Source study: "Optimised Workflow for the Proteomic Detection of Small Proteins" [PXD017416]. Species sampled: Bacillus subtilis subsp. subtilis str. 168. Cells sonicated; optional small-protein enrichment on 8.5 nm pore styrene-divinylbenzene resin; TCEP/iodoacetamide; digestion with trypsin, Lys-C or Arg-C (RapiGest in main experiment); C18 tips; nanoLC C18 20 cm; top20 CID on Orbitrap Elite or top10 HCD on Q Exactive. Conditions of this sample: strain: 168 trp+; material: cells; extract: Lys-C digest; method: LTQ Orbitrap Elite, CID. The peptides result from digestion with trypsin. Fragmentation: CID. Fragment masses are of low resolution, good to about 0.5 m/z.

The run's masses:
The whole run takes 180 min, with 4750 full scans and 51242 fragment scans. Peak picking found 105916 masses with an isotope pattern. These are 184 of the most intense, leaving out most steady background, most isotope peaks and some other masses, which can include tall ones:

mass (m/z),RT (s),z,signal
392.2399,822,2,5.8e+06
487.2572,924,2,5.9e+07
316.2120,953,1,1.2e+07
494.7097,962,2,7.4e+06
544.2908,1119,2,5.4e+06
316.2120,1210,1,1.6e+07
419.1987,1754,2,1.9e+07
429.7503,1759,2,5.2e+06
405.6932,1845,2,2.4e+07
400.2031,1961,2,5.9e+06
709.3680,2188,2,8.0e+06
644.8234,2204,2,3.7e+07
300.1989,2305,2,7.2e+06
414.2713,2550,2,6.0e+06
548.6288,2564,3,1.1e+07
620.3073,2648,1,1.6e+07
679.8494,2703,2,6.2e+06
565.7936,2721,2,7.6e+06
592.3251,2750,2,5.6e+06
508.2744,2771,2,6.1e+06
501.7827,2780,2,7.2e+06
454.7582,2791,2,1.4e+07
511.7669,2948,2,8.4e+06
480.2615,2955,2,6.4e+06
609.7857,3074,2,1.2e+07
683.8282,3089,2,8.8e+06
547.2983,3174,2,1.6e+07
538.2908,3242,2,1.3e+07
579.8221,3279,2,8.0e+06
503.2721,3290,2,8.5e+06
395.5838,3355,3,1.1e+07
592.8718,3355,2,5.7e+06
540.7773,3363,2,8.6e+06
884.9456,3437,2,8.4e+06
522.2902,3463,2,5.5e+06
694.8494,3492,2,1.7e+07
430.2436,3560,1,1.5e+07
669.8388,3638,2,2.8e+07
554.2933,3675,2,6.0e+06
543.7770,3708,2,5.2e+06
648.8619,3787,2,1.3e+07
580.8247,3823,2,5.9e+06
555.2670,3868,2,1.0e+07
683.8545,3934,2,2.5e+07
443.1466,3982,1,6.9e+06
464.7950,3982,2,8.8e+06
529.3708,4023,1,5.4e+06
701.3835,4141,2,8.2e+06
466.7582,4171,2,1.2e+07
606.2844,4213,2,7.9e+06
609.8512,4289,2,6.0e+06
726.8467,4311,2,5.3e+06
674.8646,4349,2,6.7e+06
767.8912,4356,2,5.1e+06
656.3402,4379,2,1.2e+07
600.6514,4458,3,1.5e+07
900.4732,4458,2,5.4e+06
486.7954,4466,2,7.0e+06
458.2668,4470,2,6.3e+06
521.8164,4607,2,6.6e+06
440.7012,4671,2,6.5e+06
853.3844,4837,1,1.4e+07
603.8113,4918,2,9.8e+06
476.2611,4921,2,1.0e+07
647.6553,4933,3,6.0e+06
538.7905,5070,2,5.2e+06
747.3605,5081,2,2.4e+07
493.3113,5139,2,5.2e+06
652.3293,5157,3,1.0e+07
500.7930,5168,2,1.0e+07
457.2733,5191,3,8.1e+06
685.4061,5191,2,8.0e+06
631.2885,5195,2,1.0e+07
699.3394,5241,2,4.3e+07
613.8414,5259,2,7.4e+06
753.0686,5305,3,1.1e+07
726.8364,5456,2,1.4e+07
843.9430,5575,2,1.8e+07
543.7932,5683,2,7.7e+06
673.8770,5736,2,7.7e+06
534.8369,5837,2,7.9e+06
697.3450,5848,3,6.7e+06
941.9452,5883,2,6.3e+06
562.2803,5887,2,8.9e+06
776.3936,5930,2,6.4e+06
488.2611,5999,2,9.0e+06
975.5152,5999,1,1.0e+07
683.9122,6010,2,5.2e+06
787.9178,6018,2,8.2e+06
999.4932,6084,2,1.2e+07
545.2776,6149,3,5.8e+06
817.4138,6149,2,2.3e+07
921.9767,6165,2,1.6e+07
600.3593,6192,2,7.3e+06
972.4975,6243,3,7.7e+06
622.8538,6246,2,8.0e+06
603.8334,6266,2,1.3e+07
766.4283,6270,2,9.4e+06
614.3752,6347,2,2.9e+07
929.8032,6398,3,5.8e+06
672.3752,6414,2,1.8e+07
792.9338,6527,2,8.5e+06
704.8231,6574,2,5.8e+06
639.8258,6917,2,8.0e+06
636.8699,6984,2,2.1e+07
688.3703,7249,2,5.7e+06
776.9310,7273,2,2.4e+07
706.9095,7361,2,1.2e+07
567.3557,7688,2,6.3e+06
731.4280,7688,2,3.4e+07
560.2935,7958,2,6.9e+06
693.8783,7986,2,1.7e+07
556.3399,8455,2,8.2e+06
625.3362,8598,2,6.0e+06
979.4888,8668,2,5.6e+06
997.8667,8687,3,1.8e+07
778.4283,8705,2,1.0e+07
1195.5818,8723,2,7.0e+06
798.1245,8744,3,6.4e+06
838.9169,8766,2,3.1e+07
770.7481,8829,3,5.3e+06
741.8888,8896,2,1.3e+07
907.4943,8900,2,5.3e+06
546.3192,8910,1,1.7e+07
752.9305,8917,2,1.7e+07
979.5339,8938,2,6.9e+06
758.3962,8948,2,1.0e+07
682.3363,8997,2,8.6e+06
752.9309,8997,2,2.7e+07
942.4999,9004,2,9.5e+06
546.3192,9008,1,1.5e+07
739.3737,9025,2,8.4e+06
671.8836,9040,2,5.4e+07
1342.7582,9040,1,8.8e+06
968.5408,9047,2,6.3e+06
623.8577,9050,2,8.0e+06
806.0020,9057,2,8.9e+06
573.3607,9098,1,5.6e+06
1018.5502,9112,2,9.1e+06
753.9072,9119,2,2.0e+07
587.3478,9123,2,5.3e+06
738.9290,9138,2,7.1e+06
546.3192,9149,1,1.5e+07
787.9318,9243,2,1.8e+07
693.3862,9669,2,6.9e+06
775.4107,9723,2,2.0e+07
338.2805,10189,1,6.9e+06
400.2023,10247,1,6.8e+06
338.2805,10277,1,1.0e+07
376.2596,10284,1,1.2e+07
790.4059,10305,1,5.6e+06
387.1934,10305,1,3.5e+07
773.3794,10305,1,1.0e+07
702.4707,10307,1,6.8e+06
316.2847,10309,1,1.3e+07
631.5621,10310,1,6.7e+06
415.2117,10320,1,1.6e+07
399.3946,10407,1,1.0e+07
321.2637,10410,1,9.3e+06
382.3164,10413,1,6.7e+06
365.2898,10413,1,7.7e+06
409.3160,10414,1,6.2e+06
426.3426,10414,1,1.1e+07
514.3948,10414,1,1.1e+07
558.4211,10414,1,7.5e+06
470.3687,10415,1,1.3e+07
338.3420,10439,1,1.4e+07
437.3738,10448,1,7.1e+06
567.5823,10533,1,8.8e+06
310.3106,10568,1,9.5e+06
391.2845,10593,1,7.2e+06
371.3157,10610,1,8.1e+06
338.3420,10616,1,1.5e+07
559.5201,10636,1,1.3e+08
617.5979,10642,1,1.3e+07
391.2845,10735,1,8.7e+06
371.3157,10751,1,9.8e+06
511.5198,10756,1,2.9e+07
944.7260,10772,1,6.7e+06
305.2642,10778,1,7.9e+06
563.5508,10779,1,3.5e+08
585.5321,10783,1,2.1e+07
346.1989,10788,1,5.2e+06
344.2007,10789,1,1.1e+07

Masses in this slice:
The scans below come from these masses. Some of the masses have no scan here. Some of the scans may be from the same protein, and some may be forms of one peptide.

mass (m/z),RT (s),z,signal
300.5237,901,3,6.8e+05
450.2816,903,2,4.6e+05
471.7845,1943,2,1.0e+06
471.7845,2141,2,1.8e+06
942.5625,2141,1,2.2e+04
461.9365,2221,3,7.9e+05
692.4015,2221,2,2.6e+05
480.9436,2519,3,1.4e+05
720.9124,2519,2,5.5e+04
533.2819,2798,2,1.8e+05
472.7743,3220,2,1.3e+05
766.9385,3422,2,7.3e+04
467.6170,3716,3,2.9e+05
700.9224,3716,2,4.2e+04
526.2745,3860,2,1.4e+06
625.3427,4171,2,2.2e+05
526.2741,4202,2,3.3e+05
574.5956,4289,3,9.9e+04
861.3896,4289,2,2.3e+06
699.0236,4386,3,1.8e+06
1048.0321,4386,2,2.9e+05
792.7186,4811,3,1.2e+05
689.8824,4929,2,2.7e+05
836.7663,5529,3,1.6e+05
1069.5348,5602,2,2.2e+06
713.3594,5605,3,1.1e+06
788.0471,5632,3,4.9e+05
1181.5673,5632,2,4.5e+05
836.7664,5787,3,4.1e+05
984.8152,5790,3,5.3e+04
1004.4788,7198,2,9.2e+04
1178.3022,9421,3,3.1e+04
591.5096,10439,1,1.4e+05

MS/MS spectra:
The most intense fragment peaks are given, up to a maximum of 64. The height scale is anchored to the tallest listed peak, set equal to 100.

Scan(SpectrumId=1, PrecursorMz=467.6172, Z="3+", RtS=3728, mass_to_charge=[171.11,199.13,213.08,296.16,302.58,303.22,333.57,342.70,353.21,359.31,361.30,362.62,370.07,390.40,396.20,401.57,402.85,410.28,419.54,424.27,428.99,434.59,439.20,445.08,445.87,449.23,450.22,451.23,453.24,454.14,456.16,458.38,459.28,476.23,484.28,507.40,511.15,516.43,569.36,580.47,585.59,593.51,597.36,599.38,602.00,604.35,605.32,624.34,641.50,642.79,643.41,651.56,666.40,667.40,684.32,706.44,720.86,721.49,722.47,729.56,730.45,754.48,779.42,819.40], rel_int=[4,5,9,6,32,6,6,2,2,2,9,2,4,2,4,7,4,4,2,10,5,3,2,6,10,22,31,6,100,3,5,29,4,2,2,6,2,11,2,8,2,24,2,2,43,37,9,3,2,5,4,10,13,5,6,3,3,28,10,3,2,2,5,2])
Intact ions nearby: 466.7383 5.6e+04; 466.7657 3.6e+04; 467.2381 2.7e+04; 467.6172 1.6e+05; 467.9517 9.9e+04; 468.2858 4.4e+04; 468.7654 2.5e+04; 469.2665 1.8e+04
Sequence: VVK[Carbamyl]QVSIPGFRK (prob. 0.90)
Fragment ions:
y2: 303.22
y3: 450.22
y5: 604.35
y6 2+: 359.31
y7 2+: 402.85
y9 2+: 516.43
y10 2+: 602.00
y11 2+: 651.56
b2: 199.13
b5: 597.36
b6: 684.32
b9 2+: 476.23
b6-H2O: 666.40
a2: 171.11
y3 iso1: 451.23
y5 iso1: 605.32

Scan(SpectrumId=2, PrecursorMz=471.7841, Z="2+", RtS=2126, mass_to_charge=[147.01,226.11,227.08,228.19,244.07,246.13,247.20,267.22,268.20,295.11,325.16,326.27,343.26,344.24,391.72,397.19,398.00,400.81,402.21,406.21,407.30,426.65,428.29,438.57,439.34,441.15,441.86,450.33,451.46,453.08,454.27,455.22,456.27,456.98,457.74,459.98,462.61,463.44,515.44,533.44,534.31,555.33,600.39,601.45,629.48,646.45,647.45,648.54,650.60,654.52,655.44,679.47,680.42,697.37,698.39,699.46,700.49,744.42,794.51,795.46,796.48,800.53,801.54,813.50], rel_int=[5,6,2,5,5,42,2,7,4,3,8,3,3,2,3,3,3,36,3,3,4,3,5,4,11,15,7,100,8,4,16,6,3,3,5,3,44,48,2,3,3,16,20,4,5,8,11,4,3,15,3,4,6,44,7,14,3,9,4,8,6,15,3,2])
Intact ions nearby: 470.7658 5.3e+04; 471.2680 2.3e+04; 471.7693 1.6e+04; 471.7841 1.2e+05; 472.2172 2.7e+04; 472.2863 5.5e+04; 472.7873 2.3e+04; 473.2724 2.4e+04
Sequence: [Carbamyl]-VTVKPEVK (prob. 0.90)
Fragment ions:
y2: 246.13
y5: 600.39
y6: 699.46
y7: 800.53
y7 2+: 400.81
b2: 244.07
b3: 343.26
b6: 697.37
b7: 796.48
b2-H2O: 226.11
b3-H2O: 325.16
b6-H2O: 679.47
b6-NH3: 680.42
b4-NH3 or y4-H2O: 454.27
precursor-H2O 2+: 462.61
y5 iso1: 601.45
b6 iso1: 698.39
y6 iso1: 700.49
y7 iso1: 801.54

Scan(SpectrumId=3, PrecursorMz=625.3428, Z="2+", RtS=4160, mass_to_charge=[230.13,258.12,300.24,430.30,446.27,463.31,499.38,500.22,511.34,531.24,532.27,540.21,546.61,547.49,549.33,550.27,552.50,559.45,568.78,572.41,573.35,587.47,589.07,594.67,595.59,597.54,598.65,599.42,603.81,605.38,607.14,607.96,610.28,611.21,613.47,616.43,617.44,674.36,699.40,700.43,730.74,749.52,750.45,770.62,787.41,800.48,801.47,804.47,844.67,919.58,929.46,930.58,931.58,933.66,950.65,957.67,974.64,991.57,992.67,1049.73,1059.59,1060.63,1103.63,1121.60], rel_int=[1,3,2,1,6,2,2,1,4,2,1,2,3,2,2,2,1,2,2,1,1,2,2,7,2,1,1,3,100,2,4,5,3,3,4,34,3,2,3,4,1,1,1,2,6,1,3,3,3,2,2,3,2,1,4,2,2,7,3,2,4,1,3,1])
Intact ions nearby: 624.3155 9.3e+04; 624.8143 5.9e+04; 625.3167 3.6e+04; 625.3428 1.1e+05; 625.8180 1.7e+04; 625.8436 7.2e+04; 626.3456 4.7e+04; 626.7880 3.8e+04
Sequence: LGEYK[Carbamyl]GLGIEK (prob. 0.90)
Fragment ions:
y4: 446.27
y8: 950.65
b7: 804.47
b9: 974.64
b10: 1103.63
y2-H2O: 258.12
y6-NH3: 599.42

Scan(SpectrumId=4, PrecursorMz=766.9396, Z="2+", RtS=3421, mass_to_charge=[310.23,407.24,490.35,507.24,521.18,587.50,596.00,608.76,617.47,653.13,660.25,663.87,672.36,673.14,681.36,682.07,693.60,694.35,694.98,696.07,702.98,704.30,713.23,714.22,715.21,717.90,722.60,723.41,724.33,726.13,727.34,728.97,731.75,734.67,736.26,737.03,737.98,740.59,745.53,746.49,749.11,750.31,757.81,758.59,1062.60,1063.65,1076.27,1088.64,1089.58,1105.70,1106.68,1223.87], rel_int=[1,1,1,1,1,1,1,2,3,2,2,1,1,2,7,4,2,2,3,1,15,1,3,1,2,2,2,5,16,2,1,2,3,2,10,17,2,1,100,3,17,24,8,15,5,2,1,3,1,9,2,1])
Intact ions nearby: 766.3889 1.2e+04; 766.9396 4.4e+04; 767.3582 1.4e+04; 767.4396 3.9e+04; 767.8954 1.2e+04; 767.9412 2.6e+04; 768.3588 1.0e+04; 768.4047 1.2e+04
Sequence: [Carbamyl]-VTVKPEVKLGEYK (prob. 0.15); else VTVKPEVKLGEYK[Carbamyl] (prob. 0.05); else VTVKPEVK[Carbamyl]LGEYK (prob. 0.05); else anything else (prob. 0.75)
Fragment ions under the best match:
y9: 1062.60
precursor-H2O 2+: 757.81
y9 iso1: 1063.65

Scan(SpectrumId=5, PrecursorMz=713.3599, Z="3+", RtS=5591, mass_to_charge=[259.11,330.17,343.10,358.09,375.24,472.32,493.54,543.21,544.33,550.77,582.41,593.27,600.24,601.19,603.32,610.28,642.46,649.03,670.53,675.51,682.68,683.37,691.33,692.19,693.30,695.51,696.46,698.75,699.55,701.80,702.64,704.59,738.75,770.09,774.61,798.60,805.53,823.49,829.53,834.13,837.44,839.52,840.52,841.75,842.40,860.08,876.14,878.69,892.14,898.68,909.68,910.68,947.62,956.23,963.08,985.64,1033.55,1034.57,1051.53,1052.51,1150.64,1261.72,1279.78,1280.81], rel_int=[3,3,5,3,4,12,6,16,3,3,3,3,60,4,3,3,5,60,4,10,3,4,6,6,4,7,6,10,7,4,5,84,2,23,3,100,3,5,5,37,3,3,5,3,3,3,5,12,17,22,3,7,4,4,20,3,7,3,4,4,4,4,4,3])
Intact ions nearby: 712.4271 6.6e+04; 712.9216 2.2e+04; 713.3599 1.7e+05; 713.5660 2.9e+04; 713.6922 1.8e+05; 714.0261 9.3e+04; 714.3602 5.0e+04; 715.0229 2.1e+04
Sequence: [Carbamyl]-AVEEAGIEPVDRPEIDVEK (prob. 0.90)
Fragment ions:
y3: 375.24
y5: 603.32
y7: 829.53
y8: 985.64
y11 2+: 649.03
y13 2+: 770.09
y14 2+: 798.60
y15 2+: 834.13
y16 2+: 898.68
y17 2+: 963.08
y18 3+: 675.51
b3: 343.10
b4: 472.32
b5: 543.21
b8: 842.40
y2-NH3: 259.11
b6 or y10 2+: 600.24
b5 iso1: 544.33

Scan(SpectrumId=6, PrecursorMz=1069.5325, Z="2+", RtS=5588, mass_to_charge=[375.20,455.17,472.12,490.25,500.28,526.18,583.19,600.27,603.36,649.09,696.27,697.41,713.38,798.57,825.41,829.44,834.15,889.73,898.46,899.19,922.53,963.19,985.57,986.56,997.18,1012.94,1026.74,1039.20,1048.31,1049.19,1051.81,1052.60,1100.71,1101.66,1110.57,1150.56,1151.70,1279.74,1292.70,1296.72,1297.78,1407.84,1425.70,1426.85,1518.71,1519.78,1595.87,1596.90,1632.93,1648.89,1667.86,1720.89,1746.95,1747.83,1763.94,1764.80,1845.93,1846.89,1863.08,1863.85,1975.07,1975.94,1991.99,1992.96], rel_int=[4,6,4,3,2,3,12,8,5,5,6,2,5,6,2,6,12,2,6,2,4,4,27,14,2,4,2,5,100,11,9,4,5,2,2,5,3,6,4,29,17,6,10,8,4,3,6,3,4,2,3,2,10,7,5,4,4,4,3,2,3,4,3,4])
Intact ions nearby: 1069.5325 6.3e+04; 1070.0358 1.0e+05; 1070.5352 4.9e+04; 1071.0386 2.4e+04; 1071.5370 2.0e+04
Same neutral mass as scan 5, in a different charge state and at about the same time. Recurring here: scan 5's y5, y7, y8, y11 2+, y14 2+, y15 2+, y16 2+ and y17 2+.
Sequence: [Carbamyl]-AVEEAGIEPVDRPEIDVEK (prob. 0.85); else anything else (prob. 0.15)
Fragment ions:
y3: 375.20
y4: 490.25
y5: 603.36
y7: 829.44
y8: 985.57
y9: 1100.71
y11: 1296.72
y11 2+: 649.09
y12: 1425.70
y14: 1595.87
y14 2+: 798.57
y15 2+: 834.15
y16 2+: 898.46
y17 2+: 963.19
b6: 600.27
b7: 713.38
b16: 1763.94
b17: 1863.08
b18: 1991.99
y11-NH3: 1279.74
y12-H2O: 1407.84
b4-NH3: 455.17
b6-NH3: 583.19
b12-NH3: 1292.70
b14-NH3: 1518.71
b16-NH3: 1746.95
b17-NH3: 1845.93
b18-NH3: 1975.07
y8 iso1: 986.56
y9 iso1: 1101.66
y11 iso1: 1297.78
y12 iso1: 1426.85
b14-NH3 iso1: 1519.78
y14 iso1: 1596.90
b16-NH3 iso1: 1747.83
b16 iso1: 1764.80
b17-NH3 iso1: 1846.89
b18-NH3 iso1: 1975.94
b18 iso1: 1992.96

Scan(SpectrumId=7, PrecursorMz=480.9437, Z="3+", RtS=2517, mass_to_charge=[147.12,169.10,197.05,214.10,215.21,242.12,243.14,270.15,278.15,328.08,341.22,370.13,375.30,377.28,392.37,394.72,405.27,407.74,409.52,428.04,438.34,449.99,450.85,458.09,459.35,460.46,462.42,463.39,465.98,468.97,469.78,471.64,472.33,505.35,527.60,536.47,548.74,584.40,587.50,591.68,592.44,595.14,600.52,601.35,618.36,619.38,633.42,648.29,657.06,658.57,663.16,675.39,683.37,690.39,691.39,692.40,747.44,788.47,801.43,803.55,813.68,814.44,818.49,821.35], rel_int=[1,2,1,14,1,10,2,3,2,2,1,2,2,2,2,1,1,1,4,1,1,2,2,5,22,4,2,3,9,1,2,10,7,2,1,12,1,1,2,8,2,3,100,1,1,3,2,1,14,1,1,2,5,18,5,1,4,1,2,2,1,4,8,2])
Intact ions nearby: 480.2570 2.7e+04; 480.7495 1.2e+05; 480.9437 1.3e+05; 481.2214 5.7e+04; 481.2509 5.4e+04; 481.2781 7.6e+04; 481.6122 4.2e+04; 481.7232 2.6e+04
Sequence: [Carbamidomethyl]-ALQERQAELVVK (prob. 0.85); else anything else (prob. 0.15)
Fragment ions:
y5: 587.50
y8 2+: 471.64
y9 2+: 536.47
y10 2+: 600.52
y11 2+: 657.06
b2: 242.12
b6 2+: 392.37
a2: 214.10

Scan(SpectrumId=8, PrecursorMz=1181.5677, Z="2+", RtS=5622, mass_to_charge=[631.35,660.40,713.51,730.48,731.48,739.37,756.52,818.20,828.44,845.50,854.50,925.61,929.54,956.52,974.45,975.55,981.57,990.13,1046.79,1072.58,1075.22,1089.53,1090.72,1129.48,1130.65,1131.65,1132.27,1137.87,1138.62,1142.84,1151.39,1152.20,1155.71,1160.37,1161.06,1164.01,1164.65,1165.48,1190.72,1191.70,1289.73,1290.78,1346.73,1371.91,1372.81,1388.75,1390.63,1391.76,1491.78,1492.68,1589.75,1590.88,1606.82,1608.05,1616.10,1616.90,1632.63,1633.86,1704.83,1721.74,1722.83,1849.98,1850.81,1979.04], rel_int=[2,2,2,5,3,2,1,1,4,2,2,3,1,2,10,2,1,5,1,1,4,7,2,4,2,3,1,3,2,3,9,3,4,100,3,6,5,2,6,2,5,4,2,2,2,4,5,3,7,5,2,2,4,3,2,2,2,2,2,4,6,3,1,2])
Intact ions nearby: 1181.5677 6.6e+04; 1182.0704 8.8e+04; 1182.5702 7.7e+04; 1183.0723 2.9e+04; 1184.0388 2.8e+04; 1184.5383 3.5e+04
Sequence: [Carbamyl]-GLGIEKDDTTVTDEDVQNELK (prob. 0.90)
Fragment ions:
y5: 631.35
y6: 730.48
y7: 845.50
y8: 974.45
y9: 1089.53
y10: 1190.72
y11: 1289.73
y12: 1390.63
y13: 1491.78
y14: 1606.82
y15: 1721.74
y16: 1849.98
y16 2+: 925.61
y17: 1979.04
y17 2+: 990.13
y19 2+: 1075.22
y20 2+: 1131.65
b13: 1388.75
y6-NH3: 713.51
y7-NH3: 828.44
y14-NH3: 1589.75
b7-NH3: 739.37
b8-NH3: 854.50
b11-NH3: 1155.71
y6 iso1: 731.48
y8 iso1: 975.55
y9 iso1: 1090.72
y10 iso1: 1191.70
y11 iso1: 1290.78
y12 iso1: 1391.76
y13 iso1: 1492.68
y14-NH3 iso1: 1590.88
y15 iso1: 1722.83
y16 iso1: 1850.81

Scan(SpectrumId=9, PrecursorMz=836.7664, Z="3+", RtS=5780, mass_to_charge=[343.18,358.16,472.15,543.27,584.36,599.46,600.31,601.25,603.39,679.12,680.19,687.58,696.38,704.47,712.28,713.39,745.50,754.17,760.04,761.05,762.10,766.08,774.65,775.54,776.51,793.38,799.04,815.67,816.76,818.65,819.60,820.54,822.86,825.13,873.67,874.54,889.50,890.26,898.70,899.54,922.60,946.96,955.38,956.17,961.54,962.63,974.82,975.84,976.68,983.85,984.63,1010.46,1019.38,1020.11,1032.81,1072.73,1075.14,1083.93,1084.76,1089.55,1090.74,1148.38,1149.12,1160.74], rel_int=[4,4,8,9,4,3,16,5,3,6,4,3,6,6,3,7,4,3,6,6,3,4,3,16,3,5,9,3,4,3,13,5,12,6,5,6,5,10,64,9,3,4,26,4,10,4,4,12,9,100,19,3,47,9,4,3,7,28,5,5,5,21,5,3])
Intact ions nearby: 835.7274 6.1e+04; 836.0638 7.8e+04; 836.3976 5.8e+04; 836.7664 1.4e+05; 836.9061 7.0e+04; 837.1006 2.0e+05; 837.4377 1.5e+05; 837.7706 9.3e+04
Sequence: [Carbamyl]-AVEEAGIEPVDRPEIDVEKIEK (prob. 0.40); else anything else (prob. 0.60)
Fragment ions:
y6: 745.50
y15 2+: 898.70
y16 2+: 955.38
y17 2+: 983.85
y18 2+: 1019.38
y19 2+: 1083.93
y20 2+: 1148.38
y21 3+: 799.04
b3: 343.18
b4: 472.15
b5: 543.27
b6: 600.31
b7: 713.39
b6 iso1: 601.25

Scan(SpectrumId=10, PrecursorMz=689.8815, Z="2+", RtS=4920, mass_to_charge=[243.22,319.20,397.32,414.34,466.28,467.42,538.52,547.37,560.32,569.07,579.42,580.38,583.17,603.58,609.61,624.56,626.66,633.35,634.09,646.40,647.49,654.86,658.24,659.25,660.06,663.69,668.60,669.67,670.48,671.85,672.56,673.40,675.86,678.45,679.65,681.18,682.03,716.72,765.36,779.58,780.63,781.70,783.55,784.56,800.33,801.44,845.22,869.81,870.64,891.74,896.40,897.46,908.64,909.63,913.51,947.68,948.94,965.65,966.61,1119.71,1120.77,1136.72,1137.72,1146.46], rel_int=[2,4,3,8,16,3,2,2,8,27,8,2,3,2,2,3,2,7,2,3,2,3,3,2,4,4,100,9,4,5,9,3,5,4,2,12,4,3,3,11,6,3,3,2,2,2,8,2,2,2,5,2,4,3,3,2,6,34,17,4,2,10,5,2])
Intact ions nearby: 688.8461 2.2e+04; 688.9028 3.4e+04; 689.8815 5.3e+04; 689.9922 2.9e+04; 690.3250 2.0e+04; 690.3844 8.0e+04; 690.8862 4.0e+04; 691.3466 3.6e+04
Sequence: IEK[Carbamyl]GESLIFTAK (prob. 0.90)
Fragment ions:
y3: 319.20
y4: 466.28
y5: 579.42
y7: 779.58
y8: 908.64
y9: 965.65
y10: 1136.72
y10 2+: 569.07
b2: 243.22
b3: 414.34
b8: 913.51
y10-NH3: 1119.71
b3-NH3: 397.32
b7-NH3: 783.55
precursor-H2O 2+: 681.18
y4 iso1: 467.42
y5 iso1: 580.38
y7 iso1: 780.63
b7-NH3 iso1: 784.56
y8 iso1: 909.63
y9 iso1: 966.61
y10-NH3 iso1: 1120.77
y10 iso1: 1137.72

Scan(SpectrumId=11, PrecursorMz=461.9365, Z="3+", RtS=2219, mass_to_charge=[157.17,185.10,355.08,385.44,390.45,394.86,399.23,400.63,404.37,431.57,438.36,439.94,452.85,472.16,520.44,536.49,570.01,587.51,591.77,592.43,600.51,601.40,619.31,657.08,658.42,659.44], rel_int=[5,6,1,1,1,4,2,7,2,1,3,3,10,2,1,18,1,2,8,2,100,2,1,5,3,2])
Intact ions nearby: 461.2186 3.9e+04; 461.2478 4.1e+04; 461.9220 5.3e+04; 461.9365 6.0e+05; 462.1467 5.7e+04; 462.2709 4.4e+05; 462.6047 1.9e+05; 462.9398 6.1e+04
Against scan 7, this peptide measures about 57.02 Da lighter. Recurring here: scan 7's y5, y9 2+, y10 2+ and y11 2+. Moved by the same mass: scan 7's b2 to 185.10.
Sequence: ALQERQAELVVK (prob. 0.99)
Fragment ions:
y5: 587.51
y6: 658.42
y9 2+: 536.49
y10 2+: 600.51
y11 2+: 657.08
b2: 185.10
b7 2+: 399.23
y10-H2O 2+ or y10-NH3 2+: 591.77

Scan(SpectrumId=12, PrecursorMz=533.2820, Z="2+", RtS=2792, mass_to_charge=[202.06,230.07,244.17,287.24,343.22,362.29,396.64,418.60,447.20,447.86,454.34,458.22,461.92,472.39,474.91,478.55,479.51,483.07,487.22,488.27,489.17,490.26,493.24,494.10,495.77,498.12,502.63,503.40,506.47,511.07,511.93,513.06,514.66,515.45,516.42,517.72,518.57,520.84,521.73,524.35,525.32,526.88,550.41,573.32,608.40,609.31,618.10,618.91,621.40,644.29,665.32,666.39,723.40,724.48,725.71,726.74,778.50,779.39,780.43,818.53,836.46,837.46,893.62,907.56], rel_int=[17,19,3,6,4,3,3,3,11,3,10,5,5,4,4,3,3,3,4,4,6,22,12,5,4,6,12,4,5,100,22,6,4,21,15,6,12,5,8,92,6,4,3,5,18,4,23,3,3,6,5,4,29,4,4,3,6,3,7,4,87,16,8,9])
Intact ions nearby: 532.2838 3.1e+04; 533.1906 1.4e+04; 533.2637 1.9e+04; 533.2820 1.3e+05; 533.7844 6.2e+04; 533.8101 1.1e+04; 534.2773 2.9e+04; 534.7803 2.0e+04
Sequence: [Carbamidomethyl]-TALDDAFKK (prob. 0.80); else anything else (prob. 0.20)
Fragment ions:
y4: 493.24
y5: 608.40
y6: 723.40
y7: 836.46
y8: 907.56
y8 2+: 454.34
b2: 230.07
b3: 343.22
b4: 458.22
b5: 573.32
b6: 644.29
y7-H2O: 818.53
a2: 202.06
precursor-H2O 2+: 524.35
y4 iso1: 494.10
y5 iso1: 609.31
y6 iso1: 724.48
y7 iso1: 837.46

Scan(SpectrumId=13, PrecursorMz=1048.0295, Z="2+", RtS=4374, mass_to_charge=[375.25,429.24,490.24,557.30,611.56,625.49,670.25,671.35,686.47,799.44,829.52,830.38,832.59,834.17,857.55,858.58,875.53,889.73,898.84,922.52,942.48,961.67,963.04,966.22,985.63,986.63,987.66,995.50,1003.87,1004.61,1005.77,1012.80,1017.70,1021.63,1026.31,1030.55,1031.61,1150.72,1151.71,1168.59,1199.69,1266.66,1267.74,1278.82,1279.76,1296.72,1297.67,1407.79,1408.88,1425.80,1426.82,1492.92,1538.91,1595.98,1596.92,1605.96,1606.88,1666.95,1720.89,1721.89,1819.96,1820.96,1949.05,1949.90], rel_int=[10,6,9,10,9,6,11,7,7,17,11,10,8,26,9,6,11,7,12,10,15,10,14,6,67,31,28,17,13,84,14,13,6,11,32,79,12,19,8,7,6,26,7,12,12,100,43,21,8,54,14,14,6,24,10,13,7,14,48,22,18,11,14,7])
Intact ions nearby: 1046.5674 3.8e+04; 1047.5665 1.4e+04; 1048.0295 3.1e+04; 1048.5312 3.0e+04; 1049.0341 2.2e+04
Relative to scan 6, this peptide measures about 43.01 Da lighter. The peaks in common include that scan's y7, y8, y11, y12, y14, y15 2+, y16 2+ and y17 2+. Shifted by that mass: that scan's b6 to 557.30, b16 to 1720.89, b17 to 1819.96, b18 to 1949.05.
Sequence: AVEEAGIEPVDRPEIDVEK (prob. 0.99)
Fragment ions:
y3: 375.25
y4: 490.24
y7: 829.52
y8: 985.63
y10: 1199.69
y11: 1296.72
y12: 1425.80
y13: 1538.91
y14: 1595.98
y15: 1666.95
y15 2+: 834.17
y16 2+: 898.84
y17 2+: 963.04
y18 2+: 1012.80
b4: 429.24
b6: 557.30
b8: 799.44
b10: 995.50
b12: 1266.66
b14: 1492.92
b15: 1605.96
b16: 1720.89
b17: 1819.96
b18: 1949.05
y11-H2O: 1278.82
y11-NH3: 1279.76
y12-H2O: 1407.79
y16-H2O 2+: 889.73
b18-H2O 2+: 966.22
y8 iso1: 986.63
b12 iso1: 1267.74
y11 iso1: 1297.67
y12-H2O iso1: 1408.88
y12 iso1: 1426.82
y14 iso1: 1596.92
b15 iso1: 1606.88
b16 iso1: 1721.89
b17 iso1: 1820.96
b18 iso1: 1949.90

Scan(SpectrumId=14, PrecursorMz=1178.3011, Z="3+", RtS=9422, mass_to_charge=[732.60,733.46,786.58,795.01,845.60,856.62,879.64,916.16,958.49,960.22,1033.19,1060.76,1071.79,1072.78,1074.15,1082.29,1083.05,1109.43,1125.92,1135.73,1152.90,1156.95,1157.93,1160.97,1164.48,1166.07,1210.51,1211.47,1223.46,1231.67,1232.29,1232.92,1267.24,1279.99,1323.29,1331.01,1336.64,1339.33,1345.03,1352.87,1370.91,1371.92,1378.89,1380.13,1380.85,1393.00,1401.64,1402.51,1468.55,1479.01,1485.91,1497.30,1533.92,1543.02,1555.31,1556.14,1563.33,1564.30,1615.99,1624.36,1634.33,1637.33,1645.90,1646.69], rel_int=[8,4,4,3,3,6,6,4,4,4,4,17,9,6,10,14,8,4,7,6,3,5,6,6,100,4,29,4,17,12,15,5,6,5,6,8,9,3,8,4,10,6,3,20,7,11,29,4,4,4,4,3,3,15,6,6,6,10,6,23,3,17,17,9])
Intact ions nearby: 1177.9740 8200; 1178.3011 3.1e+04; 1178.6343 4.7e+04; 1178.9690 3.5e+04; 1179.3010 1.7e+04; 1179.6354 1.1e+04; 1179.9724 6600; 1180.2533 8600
Sequence: [Carbamyl]-IPRGLFEQRFGVEALYQDALDILLPVEYPK (prob. 0.35); else anything else (prob. 0.65)
Fragment ions:
y6: 732.60
y7: 845.60
y9: 1071.79
y12: 1370.91
y13: 1485.91
y23 2+: 1339.33
y26 2+: 1533.92
b7: 856.62
b18 2+: 1082.29
b21 2+: 1231.67
b24 2+: 1401.64
b27 2+: 1564.30
y12-H2O: 1352.87
b23 2+ or b11: 1345.03
y6 iso1: 733.46
y9 iso1: 1072.78
y12 iso1: 1371.92

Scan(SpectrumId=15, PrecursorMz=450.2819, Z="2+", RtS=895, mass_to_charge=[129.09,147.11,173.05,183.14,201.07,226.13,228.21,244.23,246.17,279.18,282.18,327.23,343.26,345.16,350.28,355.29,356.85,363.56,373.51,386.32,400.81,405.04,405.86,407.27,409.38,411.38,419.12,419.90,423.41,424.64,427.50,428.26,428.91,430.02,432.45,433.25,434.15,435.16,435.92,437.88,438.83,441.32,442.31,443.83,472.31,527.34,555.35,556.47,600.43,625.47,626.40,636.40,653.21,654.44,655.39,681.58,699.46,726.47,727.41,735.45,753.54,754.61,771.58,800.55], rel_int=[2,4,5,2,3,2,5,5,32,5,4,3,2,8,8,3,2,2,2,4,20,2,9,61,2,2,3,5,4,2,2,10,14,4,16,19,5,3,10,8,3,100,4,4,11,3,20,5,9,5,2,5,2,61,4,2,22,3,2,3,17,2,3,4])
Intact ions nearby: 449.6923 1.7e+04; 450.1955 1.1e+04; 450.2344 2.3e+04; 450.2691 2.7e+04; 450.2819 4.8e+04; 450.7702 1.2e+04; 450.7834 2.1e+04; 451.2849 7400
Compared with scan 2, this peptide measures about 43.00 Da lighter. Shared peaks include scan 2's y2, y5, y6, y7 and y7 2+. Shifted by that mass: scan 2's b2 to 201.07, b6 to 654.44, b7 to 753.54.
Sequence: VTVKPEVK (prob. 0.98)
Fragment ions:
y1: 147.11
y2: 246.17
y4: 472.31
y5: 600.43
y6: 699.46
y6 2+: 350.28
y7: 800.55
y7 2+: 400.81
b2: 201.07
b4: 428.26
b6: 654.44
b7: 753.54
y1-H2O: 129.09
b2-H2O: 183.14
b3-H2O: 282.18
b4-NH3: 411.38
b6-H2O: 636.40
b7-H2O: 735.45
precursor-H2O 2+: 441.32
b6 iso1: 655.39
b7 iso1: 754.61

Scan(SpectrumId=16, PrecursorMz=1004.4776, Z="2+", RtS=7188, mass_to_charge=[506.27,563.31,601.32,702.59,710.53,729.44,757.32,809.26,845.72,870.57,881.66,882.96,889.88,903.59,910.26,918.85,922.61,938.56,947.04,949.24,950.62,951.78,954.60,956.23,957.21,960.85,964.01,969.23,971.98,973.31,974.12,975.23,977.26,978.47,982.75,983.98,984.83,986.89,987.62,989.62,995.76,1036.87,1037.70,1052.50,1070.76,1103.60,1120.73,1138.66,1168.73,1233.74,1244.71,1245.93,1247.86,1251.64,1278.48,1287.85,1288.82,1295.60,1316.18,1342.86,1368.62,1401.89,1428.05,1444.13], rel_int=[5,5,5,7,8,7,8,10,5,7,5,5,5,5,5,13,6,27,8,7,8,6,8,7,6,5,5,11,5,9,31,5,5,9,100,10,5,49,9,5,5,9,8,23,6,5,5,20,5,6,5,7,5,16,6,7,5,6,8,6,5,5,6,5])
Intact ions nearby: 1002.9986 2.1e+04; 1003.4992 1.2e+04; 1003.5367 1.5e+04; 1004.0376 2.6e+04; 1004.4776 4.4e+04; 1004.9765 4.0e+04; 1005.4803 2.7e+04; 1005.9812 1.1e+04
Sequence: [Carbamyl]-QEGNEGVLTVEVDAETFK (prob. 0.40); else anything else (prob. 0.60)
Fragment ions:
y6: 710.53
y7: 809.26
y8: 938.56
y10: 1138.66
y11: 1251.64
y17 2+: 918.85
b5: 601.32
b7: 757.32
b8: 870.57
b10: 1070.76
y4-H2O: 506.27
y10-H2O: 1120.73
y11-H2O: 1233.74
b9-NH3: 954.60
b10-H2O: 1052.50
a7: 729.44

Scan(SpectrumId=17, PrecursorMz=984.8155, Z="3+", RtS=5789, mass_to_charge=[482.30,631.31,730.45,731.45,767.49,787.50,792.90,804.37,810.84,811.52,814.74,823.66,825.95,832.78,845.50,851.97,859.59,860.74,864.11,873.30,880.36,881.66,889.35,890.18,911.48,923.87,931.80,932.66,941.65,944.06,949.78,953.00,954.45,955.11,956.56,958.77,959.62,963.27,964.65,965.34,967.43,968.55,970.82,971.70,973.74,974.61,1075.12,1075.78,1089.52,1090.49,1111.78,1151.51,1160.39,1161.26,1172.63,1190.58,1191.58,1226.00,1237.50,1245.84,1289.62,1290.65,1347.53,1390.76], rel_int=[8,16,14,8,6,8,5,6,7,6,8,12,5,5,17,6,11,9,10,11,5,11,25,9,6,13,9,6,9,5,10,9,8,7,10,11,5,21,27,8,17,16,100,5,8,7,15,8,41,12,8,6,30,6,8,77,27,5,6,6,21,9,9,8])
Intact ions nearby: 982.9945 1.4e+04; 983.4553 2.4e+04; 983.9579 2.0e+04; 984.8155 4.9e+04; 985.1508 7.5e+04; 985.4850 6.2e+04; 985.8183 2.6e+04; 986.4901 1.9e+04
Compared with scan 8, this peptide measures about 590.30 Da heavier. The peaks in common include scan 8's y5, y6, y7, y9, y10, y11, y12 and y19 2+.
Sequence: LGEYK[Carbamyl]GLGIEKDDTTVTDEDVQNELK (prob. 0.60); else [Carbamyl]-LGEYKGLGIEKDDTTVTDEDVQNELK (prob. 0.25); else anything else (prob. 0.15)
Fragment ions under the best match:
y5: 631.31
y6: 730.45
y7: 845.50
y9: 1089.52
y10: 1190.58
y11: 1289.62
y12: 1390.76
y19 2+: 1075.12
y21 2+: 1160.39
y22 2+: 1245.84
b24 2+: 1347.53
y10-H2O: 1172.63
b7-NH3: 787.50
b15-H2O 2+: 823.66
b9-H2O or y8-H2O: 956.56
y9 iso1: 1090.49
y10 iso1: 1191.58
y11 iso1: 1290.65

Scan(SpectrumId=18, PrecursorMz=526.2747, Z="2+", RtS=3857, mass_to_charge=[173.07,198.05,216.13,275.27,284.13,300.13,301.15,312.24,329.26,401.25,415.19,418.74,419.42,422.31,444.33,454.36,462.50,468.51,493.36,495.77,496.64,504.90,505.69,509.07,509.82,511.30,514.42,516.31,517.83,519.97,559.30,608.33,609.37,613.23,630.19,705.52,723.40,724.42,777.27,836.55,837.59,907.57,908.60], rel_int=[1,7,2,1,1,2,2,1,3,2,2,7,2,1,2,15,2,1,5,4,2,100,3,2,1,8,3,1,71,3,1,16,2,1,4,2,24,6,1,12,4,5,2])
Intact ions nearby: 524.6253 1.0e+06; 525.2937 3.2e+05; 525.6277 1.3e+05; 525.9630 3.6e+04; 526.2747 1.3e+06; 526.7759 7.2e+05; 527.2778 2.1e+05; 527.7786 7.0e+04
Sequence: [Carbamyl]-TALDDAFKK (prob. 0.85); else anything else (prob. 0.15)
Fragment ions:
y2: 275.27
y3: 422.31
y4: 493.36
y5: 608.33
y6: 723.40
y7: 836.55
y7 2+: 418.74
y8: 907.57
y8 2+: 454.36
b3: 329.26
b4: 444.33
b5: 559.30
b6: 630.19
y6-H2O: 705.52
b2-H2O: 198.05
y5 iso1: 609.37
y6 iso1: 724.42
y7 iso1: 837.59
y8 iso1: 908.60

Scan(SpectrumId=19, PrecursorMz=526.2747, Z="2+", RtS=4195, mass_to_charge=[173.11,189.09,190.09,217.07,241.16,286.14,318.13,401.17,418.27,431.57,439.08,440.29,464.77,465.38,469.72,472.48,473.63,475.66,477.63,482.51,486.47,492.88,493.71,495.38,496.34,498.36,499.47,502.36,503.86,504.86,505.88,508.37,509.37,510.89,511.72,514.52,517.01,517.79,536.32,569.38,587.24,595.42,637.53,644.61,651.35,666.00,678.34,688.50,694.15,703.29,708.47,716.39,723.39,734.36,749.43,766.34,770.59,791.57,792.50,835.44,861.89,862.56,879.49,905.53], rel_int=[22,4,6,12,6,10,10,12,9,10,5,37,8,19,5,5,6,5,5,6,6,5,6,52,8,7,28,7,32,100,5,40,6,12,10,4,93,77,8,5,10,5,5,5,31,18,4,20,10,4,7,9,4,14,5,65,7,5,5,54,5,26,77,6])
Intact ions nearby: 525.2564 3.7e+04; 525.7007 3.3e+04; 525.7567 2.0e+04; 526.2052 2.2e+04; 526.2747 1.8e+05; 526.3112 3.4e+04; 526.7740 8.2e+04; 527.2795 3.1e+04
Sequence: TALDDAFK[Carbamyl]K (prob. 0.80); else TALDDAFKK[Carbamyl] (prob. 0.10)
Fragment ions under the best match:
y2: 318.13
y3: 465.38
y4: 536.32
y5: 651.35
y6: 766.34
y7: 879.49
y7 2+: 440.29
b2: 173.11
b3: 286.14
b4: 401.17
b6: 587.24
b7: 734.36
b8: 905.53
y6-NH3: 749.43
b7-H2O: 716.39
precursor-H2O 2+: 517.01

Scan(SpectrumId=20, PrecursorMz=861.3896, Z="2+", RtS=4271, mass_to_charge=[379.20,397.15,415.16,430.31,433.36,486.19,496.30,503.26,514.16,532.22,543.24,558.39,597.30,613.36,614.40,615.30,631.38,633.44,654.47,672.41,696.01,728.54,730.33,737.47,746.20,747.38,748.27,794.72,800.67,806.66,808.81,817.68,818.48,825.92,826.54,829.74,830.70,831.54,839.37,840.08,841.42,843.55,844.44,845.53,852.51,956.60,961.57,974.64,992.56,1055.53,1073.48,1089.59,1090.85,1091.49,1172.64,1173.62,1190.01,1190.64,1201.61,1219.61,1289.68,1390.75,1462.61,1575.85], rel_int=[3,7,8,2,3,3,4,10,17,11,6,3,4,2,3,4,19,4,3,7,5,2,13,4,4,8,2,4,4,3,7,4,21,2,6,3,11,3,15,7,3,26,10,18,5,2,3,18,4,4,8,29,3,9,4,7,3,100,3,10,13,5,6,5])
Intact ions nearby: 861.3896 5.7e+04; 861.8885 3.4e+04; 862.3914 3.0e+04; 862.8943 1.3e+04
Relative to scan 8, the neutral mass is about 640.36 Da lighter. The peaks in common include that scan's y5, y7, y8, y9, y10, y11 and y12.
Sequence: DDTTVTDEDVQNELK (prob. 0.99)
Fragment ions:
y4: 503.26
y5: 631.38
y7: 845.53
y8: 974.64
y9: 1089.59
y10: 1190.64
y11: 1289.68
y12: 1390.75
y12 2+: 696.01
b5: 532.22
b6: 633.44
b9: 992.56
b10: 1091.49
b11: 1219.61
b13: 1462.61
b14: 1575.85
y5-H2O: 613.36
y5-NH3: 614.40
y8-H2O: 956.60
y10-H2O: 1172.64
y10-NH3: 1173.62
b4-H2O: 415.16
b5-H2O: 514.16
b6-H2O: 615.30
b10-H2O: 1073.48
b11-H2O: 1201.61
b7-H2O or y6: 730.33
precursor-H2O 2+: 852.51

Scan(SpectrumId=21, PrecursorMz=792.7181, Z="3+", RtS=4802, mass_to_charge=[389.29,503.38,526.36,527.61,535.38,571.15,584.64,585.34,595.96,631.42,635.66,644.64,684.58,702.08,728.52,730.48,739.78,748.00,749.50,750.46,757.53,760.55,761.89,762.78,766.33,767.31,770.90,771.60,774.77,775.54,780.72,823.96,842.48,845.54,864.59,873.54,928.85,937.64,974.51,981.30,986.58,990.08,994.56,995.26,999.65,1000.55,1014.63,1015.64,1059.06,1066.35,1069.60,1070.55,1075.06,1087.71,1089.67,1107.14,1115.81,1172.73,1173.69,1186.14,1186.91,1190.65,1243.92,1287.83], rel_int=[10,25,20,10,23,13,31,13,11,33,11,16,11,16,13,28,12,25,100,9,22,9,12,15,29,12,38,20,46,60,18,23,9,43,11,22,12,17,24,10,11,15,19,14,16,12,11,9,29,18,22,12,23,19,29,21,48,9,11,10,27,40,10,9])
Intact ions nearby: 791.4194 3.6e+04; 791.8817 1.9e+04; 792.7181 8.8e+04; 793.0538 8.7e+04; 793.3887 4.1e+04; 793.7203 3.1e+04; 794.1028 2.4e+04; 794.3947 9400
Compared with scan 8, this peptide measures about 14.01 Da heavier. Recurring here: scan 8's y5, y6, y7, y8, y9, y10, y17 2+ and y19 2+.
Sequence: [Carbamidomethyl]-GLGIEKDDTTVTDEDVQNELK (prob. 0.60); else anything else (prob. 0.40)
Fragment ions:
y3: 389.29
y4: 503.38
y5: 631.42
y6: 730.48
y7: 845.54
y8: 974.51
y9: 1089.67
y10: 1190.65
y10 2+: 595.96
y17 2+: 990.08
y19 2+: 1075.06
b9: 986.58
b10: 1087.71
b12 2+: 644.64
b13 2+: 702.08
b15 2+: 823.96
b16 2+: 873.54
b17 2+: 937.64
b18 2+: 994.56
b19 2+: 1059.06
b20 2+: 1115.81
b10-H2O: 1069.60
b10-H2O 2+: 535.38
b14-H2O 2+: 757.53
b16-H2O 2+: 864.59
b10-H2O iso1: 1070.55

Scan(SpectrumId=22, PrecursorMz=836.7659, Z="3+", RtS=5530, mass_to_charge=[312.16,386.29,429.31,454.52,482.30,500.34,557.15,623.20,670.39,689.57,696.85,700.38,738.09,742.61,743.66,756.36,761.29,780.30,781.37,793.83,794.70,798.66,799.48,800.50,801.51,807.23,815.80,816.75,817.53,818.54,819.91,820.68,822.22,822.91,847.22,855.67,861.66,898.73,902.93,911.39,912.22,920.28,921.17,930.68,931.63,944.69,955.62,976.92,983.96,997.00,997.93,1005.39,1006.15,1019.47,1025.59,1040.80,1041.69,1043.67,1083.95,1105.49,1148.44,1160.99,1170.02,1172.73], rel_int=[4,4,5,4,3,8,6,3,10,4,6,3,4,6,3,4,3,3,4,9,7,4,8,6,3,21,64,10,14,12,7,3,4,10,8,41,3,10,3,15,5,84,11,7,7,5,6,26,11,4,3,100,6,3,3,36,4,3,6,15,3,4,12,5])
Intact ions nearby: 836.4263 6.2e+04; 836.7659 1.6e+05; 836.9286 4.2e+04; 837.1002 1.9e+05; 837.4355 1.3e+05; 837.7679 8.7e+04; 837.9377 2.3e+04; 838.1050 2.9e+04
Sequence: AVEEAGIEPVDRPEIDVEK[Carbamyl]IEK (prob. 0.20); else AVEEAGIEPVDRPEIDVEKIEK[Carbamyl] (prob. 0.10); else anything else (prob. 0.70)
Fragment ions under the best match:
y5: 689.57
y13 2+: 807.23
y14 2+: 855.67
y15 2+: 920.28
y16 2+: 976.92
y17 2+: 1005.39
y18 2+: 1040.80
y19 2+: 1105.49
y20 2+: 1170.02
b4: 429.31
b5: 500.34
b7: 670.39
b8: 799.48
b5-H2O: 482.30
y15-H2O 2+ or y15-NH3 2+: 911.39

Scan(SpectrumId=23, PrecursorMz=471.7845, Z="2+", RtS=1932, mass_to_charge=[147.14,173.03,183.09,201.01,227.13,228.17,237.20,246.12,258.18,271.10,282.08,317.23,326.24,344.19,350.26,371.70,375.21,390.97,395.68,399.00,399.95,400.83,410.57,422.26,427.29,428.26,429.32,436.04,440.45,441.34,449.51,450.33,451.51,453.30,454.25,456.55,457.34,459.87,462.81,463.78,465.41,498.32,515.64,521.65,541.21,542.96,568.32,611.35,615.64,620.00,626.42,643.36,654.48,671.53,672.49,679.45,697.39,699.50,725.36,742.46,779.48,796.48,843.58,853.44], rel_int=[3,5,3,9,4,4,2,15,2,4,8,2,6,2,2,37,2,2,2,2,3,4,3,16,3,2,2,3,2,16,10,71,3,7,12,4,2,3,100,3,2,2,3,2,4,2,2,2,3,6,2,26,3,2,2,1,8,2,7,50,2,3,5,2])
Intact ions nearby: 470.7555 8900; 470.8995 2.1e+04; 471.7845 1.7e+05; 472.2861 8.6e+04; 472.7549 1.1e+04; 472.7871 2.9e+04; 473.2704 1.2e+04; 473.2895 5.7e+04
Sequence: not identified

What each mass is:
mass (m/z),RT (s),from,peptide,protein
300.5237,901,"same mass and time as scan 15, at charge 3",VTVKPEVK,tig
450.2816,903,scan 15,VTVKPEVK,tig
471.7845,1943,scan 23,no label,-
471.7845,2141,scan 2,[Carbamyl]-VTVKPEVK,tig
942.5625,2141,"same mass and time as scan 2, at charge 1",[Carbamyl]-VTVKPEVK,tig
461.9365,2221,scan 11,ALQERQAELVVK,tig
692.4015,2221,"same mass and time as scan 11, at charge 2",ALQERQAELVVK,tig
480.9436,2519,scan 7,[Carbamidomethyl]-ALQERQAELVVK,tig
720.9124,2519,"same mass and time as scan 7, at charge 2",[Carbamidomethyl]-ALQERQAELVVK,tig
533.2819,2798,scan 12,[Carbamidomethyl]-TALDDAFKK (uncertain),"tig, if the peptide is right"
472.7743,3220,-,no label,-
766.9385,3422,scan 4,[Carbamyl]-VTVKPEVKLGEYK (only a guess),"tig, if the peptide is right"
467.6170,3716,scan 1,VVK[Carbamyl]QVSIPGFRK,tig
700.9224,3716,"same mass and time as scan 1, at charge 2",VVK[Carbamyl]QVSIPGFRK,tig
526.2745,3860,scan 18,[Carbamyl]-TALDDAFKK,tig
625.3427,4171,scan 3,LGEYK[Carbamyl]GLGIEK,tig
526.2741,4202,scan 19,TALDDAFK[Carbamyl]K (site uncertain),tig
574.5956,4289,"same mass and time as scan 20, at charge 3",DDTTVTDEDVQNELK,tig
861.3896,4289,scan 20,DDTTVTDEDVQNELK,tig
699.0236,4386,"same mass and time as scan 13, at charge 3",AVEEAGIEPVDRPEIDVEK,tig
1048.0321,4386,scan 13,AVEEAGIEPVDRPEIDVEK,tig
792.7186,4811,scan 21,[Carbamidomethyl]-GLGIEKDDTTVTDEDVQNELK (uncertain),"tig, if the peptide is right"
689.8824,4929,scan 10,IEK[Carbamyl]GESLIFTAK,tig
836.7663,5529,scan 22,AVEEAGIEPVDRPEIDVEK[Carbamyl]IEK (only a guess),"tig, if the peptide is right"
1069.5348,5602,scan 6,[Carbamyl]-AVEEAGIEPVDRPEIDVEK,tig
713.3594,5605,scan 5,[Carbamyl]-AVEEAGIEPVDRPEIDVEK,tig
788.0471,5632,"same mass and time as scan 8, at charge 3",[Carbamyl]-GLGIEKDDTTVTDEDVQNELK,tig
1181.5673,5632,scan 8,[Carbamyl]-GLGIEKDDTTVTDEDVQNELK,tig
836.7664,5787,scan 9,[Carbamyl]-AVEEAGIEPVDRPEIDVEKIEK (only a guess),"tig, if the peptide is right"
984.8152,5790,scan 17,LGEYK[Carbamyl]GLGIEKDDTTVTDEDVQNELK (site uncertain),tig
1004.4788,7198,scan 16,[Carbamyl]-QEGNEGVLTVEVDAETFK (only a guess),"tig, if the peptide is right"
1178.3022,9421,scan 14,[Carbamyl]-IPRGLFEQRFGVEALYQDALDILLPVEYPK (only a guess),"tig, if the peptide is right"
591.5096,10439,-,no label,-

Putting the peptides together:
- Scans 1, 2, 3, 5, 6, 7, 8, 10, 11, 13, 15, 17, 18, 19 and 20: 10 peptides of Trigger factor (tig, P80698). These scans cover residues 26-46 and 79-155 of its 424 residues. Scans 4, 9, 12, 14, 16, 21 and 22 may belong here too.